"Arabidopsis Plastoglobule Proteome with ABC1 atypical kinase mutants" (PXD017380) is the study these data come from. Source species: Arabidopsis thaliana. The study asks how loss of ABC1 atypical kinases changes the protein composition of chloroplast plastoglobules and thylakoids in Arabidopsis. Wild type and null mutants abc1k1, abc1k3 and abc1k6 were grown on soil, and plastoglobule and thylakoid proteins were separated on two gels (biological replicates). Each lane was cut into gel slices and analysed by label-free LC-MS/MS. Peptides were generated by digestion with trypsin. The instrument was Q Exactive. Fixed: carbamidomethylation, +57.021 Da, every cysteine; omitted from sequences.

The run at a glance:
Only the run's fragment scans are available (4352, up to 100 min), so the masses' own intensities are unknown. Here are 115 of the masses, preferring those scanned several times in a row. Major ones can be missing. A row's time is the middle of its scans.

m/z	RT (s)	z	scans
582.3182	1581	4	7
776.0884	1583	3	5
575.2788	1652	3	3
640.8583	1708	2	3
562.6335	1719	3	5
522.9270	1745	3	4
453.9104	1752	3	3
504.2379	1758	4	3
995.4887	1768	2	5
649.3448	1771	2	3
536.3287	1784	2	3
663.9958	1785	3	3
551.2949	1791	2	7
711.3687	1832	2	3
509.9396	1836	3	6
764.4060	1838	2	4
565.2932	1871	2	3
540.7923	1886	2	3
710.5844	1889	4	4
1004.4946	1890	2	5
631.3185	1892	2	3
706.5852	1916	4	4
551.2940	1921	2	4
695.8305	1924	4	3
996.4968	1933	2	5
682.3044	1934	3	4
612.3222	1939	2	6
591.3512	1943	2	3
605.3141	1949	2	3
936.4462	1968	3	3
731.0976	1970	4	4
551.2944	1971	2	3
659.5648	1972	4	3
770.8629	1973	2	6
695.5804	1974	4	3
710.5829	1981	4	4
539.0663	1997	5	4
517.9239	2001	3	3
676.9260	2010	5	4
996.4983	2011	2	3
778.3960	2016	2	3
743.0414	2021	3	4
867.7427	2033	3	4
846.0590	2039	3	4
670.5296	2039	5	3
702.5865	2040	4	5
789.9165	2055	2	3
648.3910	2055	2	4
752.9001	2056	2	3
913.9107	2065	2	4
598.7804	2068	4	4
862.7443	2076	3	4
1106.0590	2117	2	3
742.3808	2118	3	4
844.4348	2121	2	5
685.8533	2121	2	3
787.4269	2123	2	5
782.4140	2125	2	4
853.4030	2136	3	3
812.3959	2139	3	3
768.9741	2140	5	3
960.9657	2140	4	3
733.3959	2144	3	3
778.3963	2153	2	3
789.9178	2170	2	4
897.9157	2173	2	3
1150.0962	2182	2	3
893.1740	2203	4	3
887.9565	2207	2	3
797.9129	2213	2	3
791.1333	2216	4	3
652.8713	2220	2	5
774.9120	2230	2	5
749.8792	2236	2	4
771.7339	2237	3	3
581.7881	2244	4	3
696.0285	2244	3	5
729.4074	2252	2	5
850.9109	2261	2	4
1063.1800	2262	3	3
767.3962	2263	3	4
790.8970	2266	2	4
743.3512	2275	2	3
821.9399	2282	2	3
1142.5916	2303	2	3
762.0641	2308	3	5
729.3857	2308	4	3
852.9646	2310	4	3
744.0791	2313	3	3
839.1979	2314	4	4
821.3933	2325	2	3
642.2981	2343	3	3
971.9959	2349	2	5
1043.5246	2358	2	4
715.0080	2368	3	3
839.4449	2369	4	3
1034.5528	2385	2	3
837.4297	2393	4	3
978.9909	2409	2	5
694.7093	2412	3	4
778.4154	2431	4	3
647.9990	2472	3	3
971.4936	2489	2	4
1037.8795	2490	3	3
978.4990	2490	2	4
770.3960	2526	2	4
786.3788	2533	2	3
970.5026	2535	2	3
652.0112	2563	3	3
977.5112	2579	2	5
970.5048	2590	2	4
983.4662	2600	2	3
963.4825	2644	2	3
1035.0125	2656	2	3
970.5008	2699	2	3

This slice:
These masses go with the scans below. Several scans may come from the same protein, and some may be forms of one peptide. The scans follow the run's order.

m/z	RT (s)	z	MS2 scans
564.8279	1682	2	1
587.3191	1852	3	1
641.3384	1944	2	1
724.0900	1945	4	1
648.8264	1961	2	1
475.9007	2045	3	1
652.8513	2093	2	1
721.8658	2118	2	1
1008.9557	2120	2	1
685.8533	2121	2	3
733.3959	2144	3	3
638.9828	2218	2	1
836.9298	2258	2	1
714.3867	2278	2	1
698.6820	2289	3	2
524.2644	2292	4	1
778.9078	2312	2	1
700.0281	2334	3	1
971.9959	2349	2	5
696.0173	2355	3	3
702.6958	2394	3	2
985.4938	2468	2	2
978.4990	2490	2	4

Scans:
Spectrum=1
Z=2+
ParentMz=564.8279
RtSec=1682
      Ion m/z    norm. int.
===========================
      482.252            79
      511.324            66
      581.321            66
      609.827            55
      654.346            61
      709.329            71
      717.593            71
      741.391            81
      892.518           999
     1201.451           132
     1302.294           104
Matches:
1. HVPITVSTFK: 0.80
2. another sequence or form: 0.20
Source protein: Peptidyl-prolyl cis-trans isomerase CYP28, chloroplastic (CYP28, O65220), if the peptide is right
Peak labels:
y4 482.25
y5 581.32
y8 892.52

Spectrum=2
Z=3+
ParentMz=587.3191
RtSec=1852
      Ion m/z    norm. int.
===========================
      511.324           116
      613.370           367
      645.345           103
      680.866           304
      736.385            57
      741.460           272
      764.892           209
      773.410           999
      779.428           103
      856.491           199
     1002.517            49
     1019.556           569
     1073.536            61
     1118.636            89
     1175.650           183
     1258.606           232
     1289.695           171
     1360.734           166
Matches:
1. TIGQANGVYDKPLDLR: 0.99
Source protein: Thylakoid lumenal 17.4 kDa protein, chloroplastic (TL17, P81760)
Peak labels:
y5 613.37
y11^2 645.35
y12^2 680.87
y13-NH3^2 736.39
y6 741.46
y14-NH3^2 764.89
y14^2 773.41
y7 856.49
y8-NH3 1002.52
y8 1019.56
y9 1118.64
y10 1175.65
y11 1289.70
y12 1360.73

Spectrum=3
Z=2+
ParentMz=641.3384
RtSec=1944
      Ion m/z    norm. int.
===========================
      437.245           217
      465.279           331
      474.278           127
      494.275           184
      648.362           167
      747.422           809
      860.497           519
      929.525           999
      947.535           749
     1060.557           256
Matches:
1. LSHVGPGVLSMAN: 0.85
2. another sequence or form: 0.15
Source protein: Photosynthetic NDH subunit of lumenal location 5, chloroplastic (PNSL5, Q9ASS6)
Peak labels:
b4 437.25
b10^2 474.28
b5 494.28
b8 747.42
b9 860.50
b10-H2O 929.53
b10 947.54
b11-H2O 1060.56

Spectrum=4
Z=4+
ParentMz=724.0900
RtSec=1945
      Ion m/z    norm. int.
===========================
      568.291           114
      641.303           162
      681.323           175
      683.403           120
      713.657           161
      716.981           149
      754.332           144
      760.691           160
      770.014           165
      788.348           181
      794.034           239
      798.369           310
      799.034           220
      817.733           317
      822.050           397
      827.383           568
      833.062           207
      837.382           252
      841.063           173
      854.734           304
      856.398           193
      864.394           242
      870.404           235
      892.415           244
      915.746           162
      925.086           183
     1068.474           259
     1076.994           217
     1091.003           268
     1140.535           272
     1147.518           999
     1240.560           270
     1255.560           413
Matches: unknown

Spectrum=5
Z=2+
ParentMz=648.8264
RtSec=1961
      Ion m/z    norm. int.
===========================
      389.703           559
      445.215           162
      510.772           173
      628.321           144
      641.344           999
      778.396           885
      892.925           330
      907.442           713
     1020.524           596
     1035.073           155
Matches:
1. FELEHGFVYR: 0.90
Source protein: Ribulose bisphosphate carboxylase small subunit 2B, chloroplastic (RBCS-2B, P10797) (or a close relative)
Peak labels:
y6^2 389.70
y7-H2O^2 445.22
y8^2 510.77
y5 641.34
y6 778.40
y7 907.44
y8 1020.52

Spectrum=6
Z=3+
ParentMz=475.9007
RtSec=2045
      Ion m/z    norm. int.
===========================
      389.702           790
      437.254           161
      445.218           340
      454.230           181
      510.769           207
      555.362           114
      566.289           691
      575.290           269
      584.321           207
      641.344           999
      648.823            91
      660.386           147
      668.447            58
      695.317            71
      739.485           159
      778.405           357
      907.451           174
Against scan 5, this peptide measures about 129.04 Da heavier. The peaks in common include that scan's y5, y6, y6^2, y7 and y8^2.
Matches:
1. EFELEHGFVYR: 0.99
Source protein: Ribulose bisphosphate carboxylase small subunit 2B, chloroplastic (RBCS-2B, P10797) (or a close relative)
Peak labels:
y6^2 389.70
y3 437.25
y7-H2O^2 445.22
y7^2 454.23
y8^2 510.77
y9-H2O^2 566.29
y9^2 575.29
y4 584.32
y5 641.34
y10^2 648.82
y6 778.41
y7 907.45

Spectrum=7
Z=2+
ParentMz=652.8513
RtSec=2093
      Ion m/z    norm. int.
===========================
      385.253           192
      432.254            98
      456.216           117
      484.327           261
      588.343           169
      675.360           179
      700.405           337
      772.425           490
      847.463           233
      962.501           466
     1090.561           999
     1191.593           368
Matches:
1. ITGADFTDVPLR: 0.99
Source protein: Thylakoid lumenal 15 kDa protein 1, chloroplastic (At2g44920, O22160)
Peak labels:
y3 385.25
y4 484.33
y6 700.41
y7 847.46
y8 962.50
y10 1090.56
y11 1191.59

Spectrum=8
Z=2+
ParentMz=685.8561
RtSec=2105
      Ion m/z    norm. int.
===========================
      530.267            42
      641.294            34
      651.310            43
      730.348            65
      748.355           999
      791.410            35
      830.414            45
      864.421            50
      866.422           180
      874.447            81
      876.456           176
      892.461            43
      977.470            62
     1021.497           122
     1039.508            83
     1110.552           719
Matches:
1. FIAYKPPSFTEA: 0.90
Source protein: Ribulose bisphosphate carboxylase small subunit 2B, chloroplastic (RBCS-2B, P10797) (or a close relative)
Peak labels:
PPSFT internal 530.27
y6 651.31
y7-H2O 730.35
y7 748.36
y8 876.46
y9-H2O 1021.50
y9 1039.51
y10 1110.55

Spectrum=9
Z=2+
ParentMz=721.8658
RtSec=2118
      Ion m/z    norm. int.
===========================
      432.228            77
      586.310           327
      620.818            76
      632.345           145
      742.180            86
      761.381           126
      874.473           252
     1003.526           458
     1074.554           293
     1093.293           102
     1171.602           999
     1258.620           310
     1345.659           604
Matches:
1. PSSPAELEALM[+15.9949]GPK: 0.45
2. PSSPAELESLMGPK: 0.40
More than one peptide fits the precursor and some of the fragments.
Source protein: Glycine cleavage system H protein 3, mitochondrial (GDH3, Q9LQL0), if the peptide is right
Peak labels (first sequence):
y11^2 586.31
y12-H2O^2 620.82
y6 632.35
y7 761.38
y8 874.47
y9 1003.53
y10 1074.55
y11 1171.60
y12 1258.62
y13 1345.66

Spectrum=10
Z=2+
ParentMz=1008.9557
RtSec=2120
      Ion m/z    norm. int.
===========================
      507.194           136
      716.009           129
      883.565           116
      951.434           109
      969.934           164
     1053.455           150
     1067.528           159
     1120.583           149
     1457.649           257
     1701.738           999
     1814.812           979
Matches:
1. NNAGYPHNVVFDEDEIPS: 0.50
2. another sequence or form: 0.50
Source protein: Plastocyanin major isoform, chloroplastic (DRT112, P42699), if the peptide is right
Peak labels:
b13 1457.65
b15 1701.74
b16 1814.81

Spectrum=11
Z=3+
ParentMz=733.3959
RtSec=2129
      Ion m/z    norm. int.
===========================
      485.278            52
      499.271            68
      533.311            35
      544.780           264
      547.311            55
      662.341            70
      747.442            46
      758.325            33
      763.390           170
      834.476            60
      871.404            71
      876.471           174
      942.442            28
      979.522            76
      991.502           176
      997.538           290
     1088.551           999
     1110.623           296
Matches:
1. KKFETLSYLPDLTDSELAK: 0.99
Source protein: Ribulose bisphosphate carboxylase small subunit 1A, chloroplastic (RBCS-1A, P10795)
Peak labels:
b8^2 499.27
b4 533.31
y10^2 544.78
y5 547.31
y6 662.34
b6 747.44
y7 763.39
b7 834.48
y8 876.47
b8-H2O 979.52
y9 991.50
b8 997.54
y10 1088.55
b9 1110.62

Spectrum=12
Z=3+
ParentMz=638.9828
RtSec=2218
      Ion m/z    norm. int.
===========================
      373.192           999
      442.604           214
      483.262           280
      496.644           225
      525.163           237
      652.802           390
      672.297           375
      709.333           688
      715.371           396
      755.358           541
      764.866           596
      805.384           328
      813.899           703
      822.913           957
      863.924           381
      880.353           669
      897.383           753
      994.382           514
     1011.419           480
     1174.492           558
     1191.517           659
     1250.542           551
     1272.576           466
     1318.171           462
Matches:
1. NGVVQLIYNNQFQPEK with an aluminium ion in place of three protons (+23.958 Da) (unlocalised): 0.40
2. another sequence or form: 0.60
Source protein: Peroxiredoxin Q, chloroplastic (PRXQ, Q9LU86), if the peptide is right
Peak labels:
FQP internal 373.19
y10^2 652.80
y5 672.30
y11^2 709.33
y12-NH3^2 764.87
y13-H2O^2 813.90
y13^2 822.91
y14-NH3^2 863.92
y7-NH3 897.38
y8-NH3 1011.42
y9-NH3 1174.49
y9 1191.52

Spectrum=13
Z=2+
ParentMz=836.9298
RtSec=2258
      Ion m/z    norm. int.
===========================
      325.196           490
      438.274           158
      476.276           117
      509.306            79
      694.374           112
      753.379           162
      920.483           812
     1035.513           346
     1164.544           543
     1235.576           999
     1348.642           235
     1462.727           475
Matches:
1. PLNLAEDPEAFSELK: 0.99
Source protein: Chlorophyll a-b binding protein 2.4, chloroplastic (LHCB2.4, Q9XF87) (or a close relative)
Peak labels:
b4 438.27
y4 476.28
b5 509.31
y6 694.37
b7 753.38
y8 920.48
y9 1035.51
y10 1164.54
y11 1235.58
y12 1348.64
y13 1462.73

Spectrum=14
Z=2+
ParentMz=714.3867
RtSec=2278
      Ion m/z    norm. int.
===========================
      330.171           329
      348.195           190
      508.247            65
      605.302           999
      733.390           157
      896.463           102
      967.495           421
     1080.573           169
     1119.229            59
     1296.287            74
Matches:
1. ISFIAYKPPSFTG: 0.99
Source protein: Ribulose bisphosphate carboxylase small subunit 1A, chloroplastic (RBCS-1A, P10795)
Peak labels:
b3 348.20
y5 508.25
y6 605.30
y7 733.39
y8 896.46
y9 967.50
y10 1080.57

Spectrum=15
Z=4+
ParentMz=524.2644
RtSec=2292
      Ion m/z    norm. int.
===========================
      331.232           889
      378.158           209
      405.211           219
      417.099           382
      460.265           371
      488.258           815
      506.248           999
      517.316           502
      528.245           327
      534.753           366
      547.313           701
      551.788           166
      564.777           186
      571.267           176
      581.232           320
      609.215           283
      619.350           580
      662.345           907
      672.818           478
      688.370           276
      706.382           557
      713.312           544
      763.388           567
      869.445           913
Matches: unidentified

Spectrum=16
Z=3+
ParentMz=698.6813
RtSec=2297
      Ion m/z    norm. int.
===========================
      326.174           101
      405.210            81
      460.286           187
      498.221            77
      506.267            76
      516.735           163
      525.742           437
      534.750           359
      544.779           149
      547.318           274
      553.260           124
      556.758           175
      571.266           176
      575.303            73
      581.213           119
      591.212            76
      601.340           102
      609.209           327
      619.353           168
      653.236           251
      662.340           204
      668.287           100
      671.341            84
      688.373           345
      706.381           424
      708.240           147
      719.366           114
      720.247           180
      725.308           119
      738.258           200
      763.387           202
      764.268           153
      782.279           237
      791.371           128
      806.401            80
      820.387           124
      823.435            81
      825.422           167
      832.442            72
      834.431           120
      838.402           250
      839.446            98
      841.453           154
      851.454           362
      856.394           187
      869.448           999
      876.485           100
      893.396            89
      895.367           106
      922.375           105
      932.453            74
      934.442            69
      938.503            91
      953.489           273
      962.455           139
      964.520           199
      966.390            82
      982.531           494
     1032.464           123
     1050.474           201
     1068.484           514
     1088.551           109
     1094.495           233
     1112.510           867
Compared with scan 11, the neutral mass is about 104.14 Da lighter. Shared peaks include scan 11's y5, y6, y7 and y8.
Matches:
1. KFETLSYLPDLTDSELAK with an aluminium ion in place of three protons (+23.958 Da); the site is not settled: 0.90
Source protein: Ribulose bisphosphate carboxylase small subunit 1A, chloroplastic (RBCS-1A, P10795)
Peak labels:
b3 405.21
y4 460.29
b4 506.27
y5 547.32
y10^2 556.76
b5-H2O 601.34
b5 619.35
PD[+23.9581]LTDS internal 653.24
y6 662.34
b6-H2O 688.37
b6 706.38
y7 763.39
a7 841.45
b7 869.45
y8 876.49
b8-H2O 964.52
b8 982.53
y10-H2O 1094.50
y10 1112.51

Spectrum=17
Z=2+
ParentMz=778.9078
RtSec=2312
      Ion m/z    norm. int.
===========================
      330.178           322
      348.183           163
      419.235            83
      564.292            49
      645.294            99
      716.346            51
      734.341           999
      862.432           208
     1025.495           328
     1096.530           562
Matches:
1. ISFIAYKPPSFTDA: 0.90
Source protein: Ribulose bisphosphate carboxylase small subunit 1B, chloroplastic (RBCS-1B, P10796)
Peak labels:
b3-H2O 330.18
y7 734.34
y8 862.43
y9 1025.50
y10 1096.53

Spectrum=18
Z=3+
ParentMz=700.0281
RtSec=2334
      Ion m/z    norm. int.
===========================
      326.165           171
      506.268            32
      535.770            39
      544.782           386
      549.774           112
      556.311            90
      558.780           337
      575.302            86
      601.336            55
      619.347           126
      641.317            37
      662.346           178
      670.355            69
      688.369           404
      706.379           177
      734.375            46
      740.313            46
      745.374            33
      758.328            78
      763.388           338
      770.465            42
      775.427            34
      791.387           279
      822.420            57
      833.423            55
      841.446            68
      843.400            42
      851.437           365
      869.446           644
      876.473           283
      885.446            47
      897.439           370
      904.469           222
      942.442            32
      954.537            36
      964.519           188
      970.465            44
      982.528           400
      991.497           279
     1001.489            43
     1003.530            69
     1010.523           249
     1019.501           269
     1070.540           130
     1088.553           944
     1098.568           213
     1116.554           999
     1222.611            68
Matches: unassigned

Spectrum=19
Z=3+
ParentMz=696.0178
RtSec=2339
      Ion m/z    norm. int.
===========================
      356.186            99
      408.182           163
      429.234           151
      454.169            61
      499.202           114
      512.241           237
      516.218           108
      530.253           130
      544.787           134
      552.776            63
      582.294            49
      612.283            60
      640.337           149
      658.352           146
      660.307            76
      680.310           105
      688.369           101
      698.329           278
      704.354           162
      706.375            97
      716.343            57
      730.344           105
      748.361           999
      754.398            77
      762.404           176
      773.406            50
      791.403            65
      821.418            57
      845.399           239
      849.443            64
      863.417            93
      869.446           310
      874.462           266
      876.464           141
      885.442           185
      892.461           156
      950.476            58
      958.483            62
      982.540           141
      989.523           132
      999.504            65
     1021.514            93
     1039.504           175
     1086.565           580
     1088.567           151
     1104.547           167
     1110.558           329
Matches: no peptide assigned

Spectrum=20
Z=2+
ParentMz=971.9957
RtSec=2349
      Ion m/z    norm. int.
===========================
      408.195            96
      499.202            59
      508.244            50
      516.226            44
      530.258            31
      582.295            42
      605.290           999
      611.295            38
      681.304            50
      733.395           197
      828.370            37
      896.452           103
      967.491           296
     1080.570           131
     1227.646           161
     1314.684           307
Relative to scan 14, this peptide measures about 515.22 Da heavier. Recurring here: that scan's y5, y6, y7, y8, y9 and y10.
Matches:
1. QVQCISFIAYKPPSFTG: 0.99
Source protein: Ribulose bisphosphate carboxylase small subunit 1A, chloroplastic (RBCS-1A, P10795)
Peak labels:
b4-NH3 499.20
y5 508.24
b4 516.23
y6 605.29
b5-H2O 611.30
y7 733.40
y8 896.45
y9 967.49
y10 1080.57
y11 1227.65
y12 1314.68

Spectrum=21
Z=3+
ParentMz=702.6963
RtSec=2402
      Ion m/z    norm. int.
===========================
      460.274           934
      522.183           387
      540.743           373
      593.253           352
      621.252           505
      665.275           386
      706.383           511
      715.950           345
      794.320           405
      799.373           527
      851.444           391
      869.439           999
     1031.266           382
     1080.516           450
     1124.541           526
Matches:
1. KFETLSYLPDLTDVELAK and an aluminium ion in place of three protons (+23.958 Da), position not fixed by the fragments: 0.40
2. another sequence or form: 0.60
Source protein: Ribulose bisphosphate carboxylase small subunit 1B, chloroplastic (RBCS-1B, P10796), if the peptide is right
Peak labels:
y4 460.27
PDLTD[+23.9581]V internal 665.28
b6 706.38
y7 799.37
y15^2 851.44
b7 869.44
y10 1124.54

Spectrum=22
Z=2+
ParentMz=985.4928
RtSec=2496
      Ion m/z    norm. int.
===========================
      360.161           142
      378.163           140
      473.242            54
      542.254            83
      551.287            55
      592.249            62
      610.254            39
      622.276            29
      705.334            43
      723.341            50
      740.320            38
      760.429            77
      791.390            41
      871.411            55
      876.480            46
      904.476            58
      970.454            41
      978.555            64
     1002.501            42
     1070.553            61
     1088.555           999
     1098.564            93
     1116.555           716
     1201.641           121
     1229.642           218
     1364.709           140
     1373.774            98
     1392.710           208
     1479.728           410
Matches:
1. FETLSYLPDLTDS[+27.9949]ELAK: 0.25
2. FETLSYLPDLT[+27.9949]DSELAK: 0.10
3. another sequence or form: 0.65
The site of the modification is ambiguous.
Source protein: Ribulose bisphosphate carboxylase small subunit 1A, chloroplastic (RBCS-1A, P10795), if the peptide is right
Peak labels (first sequence):
b3-H2O 360.16
b4-H2O 473.24
PDLTD internal 542.25
b6-H2O 723.34
y7 791.39
y8 904.48
y10 1116.56
y11 1229.64
y12 1392.71
y13 1479.73

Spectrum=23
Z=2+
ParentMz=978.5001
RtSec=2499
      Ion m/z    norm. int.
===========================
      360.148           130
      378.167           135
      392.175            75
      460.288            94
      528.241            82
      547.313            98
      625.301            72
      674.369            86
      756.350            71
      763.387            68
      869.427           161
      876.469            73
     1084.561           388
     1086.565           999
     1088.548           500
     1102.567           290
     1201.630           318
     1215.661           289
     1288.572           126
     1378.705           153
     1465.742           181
Matches: unidentified

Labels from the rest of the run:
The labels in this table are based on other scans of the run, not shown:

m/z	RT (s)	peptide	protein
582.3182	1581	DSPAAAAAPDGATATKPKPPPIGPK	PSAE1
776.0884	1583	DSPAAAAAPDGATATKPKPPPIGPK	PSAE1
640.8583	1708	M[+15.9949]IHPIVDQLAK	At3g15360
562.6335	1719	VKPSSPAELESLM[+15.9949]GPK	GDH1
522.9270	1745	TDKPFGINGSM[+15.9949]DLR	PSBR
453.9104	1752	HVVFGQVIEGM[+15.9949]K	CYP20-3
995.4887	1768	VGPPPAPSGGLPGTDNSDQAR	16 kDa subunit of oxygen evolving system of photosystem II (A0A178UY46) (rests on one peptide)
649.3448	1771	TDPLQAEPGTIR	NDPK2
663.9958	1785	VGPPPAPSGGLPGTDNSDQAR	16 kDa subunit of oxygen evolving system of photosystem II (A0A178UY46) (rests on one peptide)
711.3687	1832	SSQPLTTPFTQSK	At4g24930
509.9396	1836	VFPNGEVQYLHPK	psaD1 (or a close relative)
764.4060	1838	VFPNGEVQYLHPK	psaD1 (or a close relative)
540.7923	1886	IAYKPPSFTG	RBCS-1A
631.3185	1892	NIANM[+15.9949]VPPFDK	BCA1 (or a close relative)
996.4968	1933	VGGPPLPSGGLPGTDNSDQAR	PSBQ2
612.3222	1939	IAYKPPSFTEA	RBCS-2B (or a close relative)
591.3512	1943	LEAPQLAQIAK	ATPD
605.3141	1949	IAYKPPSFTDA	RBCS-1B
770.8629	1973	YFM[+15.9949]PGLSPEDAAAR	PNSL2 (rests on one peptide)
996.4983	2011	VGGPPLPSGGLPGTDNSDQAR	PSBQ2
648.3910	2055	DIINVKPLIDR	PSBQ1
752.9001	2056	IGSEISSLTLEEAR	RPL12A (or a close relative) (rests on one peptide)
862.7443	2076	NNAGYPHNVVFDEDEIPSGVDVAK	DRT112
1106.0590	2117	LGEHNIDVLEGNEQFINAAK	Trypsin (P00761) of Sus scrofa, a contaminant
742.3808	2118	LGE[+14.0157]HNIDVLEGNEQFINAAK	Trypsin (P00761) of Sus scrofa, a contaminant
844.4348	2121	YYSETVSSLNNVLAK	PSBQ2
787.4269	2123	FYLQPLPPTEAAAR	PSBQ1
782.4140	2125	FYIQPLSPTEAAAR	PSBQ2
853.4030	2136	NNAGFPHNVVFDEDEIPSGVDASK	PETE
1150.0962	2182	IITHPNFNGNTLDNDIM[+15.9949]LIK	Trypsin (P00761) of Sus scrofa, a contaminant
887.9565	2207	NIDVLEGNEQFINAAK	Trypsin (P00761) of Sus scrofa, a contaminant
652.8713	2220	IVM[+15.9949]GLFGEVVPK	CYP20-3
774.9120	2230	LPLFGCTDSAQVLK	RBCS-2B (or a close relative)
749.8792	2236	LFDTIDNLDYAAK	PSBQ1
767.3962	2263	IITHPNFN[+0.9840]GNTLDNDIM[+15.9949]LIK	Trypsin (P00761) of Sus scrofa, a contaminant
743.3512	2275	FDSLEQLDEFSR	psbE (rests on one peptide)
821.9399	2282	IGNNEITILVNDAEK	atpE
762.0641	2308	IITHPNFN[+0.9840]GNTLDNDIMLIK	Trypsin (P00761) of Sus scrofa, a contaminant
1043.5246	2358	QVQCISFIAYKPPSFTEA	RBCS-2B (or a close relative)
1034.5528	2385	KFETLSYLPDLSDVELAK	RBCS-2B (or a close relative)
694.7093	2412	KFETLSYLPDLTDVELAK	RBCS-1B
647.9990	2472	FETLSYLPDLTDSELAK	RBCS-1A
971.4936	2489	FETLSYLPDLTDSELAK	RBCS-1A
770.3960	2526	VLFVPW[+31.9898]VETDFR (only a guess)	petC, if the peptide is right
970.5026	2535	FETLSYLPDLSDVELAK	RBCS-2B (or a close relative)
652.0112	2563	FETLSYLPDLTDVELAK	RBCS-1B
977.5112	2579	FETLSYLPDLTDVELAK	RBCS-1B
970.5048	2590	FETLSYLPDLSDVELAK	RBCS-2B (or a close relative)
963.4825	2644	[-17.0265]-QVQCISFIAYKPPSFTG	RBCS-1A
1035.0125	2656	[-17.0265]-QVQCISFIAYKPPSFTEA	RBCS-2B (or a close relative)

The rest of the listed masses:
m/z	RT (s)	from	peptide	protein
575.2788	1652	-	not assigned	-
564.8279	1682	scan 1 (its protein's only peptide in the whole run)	HVPITVSTFK (uncertain)	CYP28, if the peptide is right (rests on one peptide)
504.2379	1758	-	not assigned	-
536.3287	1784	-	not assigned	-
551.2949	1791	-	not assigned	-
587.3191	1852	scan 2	TIGQANGVYDKPLDLR	TL17
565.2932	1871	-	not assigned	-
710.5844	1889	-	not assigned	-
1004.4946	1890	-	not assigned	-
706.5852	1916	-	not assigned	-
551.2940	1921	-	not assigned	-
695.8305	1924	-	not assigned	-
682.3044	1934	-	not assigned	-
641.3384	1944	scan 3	LSHVGPGVLSMAN	PNSL5
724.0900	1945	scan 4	not assigned	-
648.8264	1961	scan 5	FELEHGFVYR	RBCS-2B (or a close relative)
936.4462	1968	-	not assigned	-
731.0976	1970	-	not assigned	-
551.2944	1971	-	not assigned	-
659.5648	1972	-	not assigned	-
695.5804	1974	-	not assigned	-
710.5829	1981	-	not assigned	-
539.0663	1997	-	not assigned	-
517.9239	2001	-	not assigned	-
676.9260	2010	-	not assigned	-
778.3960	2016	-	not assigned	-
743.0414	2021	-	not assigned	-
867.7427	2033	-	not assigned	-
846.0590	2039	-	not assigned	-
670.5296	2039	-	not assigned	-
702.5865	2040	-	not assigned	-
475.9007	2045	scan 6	EFELEHGFVYR	RBCS-2B (or a close relative)
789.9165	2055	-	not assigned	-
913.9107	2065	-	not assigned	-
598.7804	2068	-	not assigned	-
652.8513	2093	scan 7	ITGADFTDVPLR	At2g44920
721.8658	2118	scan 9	PSSPAELEALM[+15.9949]GPK (only a guess)	GDH3, if the peptide is right
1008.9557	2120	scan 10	NNAGYPHNVVFDEDEIPS (uncertain)	DRT112, if the peptide is right
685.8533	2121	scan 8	FIAYKPPSFTEA	RBCS-2B (or a close relative)
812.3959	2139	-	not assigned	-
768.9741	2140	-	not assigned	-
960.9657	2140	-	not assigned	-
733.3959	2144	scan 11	KKFETLSYLPDLTDSELAK	RBCS-1A
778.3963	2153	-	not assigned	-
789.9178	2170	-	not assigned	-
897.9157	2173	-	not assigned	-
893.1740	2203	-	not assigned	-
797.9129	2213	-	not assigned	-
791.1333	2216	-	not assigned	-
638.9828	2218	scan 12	NGVVQLIYNNQFQPEK with an aluminium ion in place of three protons (+23.958 Da); the site is not settled (only a guess)	PRXQ, if the peptide is right
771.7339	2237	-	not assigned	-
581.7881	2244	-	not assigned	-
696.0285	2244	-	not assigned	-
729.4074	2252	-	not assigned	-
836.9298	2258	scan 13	PLNLAEDPEAFSELK	LHCB2.4 (or a close relative)
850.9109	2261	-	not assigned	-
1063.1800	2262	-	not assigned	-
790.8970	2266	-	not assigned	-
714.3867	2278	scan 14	ISFIAYKPPSFTG	RBCS-1A
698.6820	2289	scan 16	KFETLSYLPDLTDSELAK and an aluminium ion in place of three protons (+23.958 Da), position not fixed by the fragments	RBCS-1A
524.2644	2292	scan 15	not assigned	-
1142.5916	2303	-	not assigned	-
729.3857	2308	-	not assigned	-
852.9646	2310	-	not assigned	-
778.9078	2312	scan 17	ISFIAYKPPSFTDA	RBCS-1B
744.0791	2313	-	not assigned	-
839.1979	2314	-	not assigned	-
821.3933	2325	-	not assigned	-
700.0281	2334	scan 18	not assigned	-
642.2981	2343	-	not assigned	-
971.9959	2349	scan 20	QVQCISFIAYKPPSFTG	RBCS-1A
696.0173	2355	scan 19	not assigned	-
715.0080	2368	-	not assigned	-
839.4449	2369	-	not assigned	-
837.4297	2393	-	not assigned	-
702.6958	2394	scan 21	KFETLSYLPDLTDVELAK with an aluminium ion in place of three protons (+23.958 Da); the site is not settled (only a guess)	RBCS-1B, if the peptide is right
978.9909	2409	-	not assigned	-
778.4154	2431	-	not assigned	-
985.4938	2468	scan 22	FETLSYLPDLTDS[+27.9949]ELAK (only a guess)	RBCS-1A, if the peptide is right
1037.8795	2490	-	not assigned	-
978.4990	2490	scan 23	not assigned	-
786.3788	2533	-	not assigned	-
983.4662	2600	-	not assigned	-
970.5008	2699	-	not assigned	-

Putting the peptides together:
- Scans 5, 6 and 8: 3 peptides of Ribulose bisphosphate carboxylase small subunit 2B, chloroplastic (RBCS-2B, P10797). These scans cover residues 98-108 and 170-181 of its 181 residues. Each could also come from a close relative.
- Scans 11, 14, 16 and 20: 4 peptides of Ribulose bisphosphate carboxylase small subunit 1A, chloroplastic (RBCS-1A, P10795). These scans cover residues 65-83 and 164-180 of its 180 residues. Scan 22 may belong here too.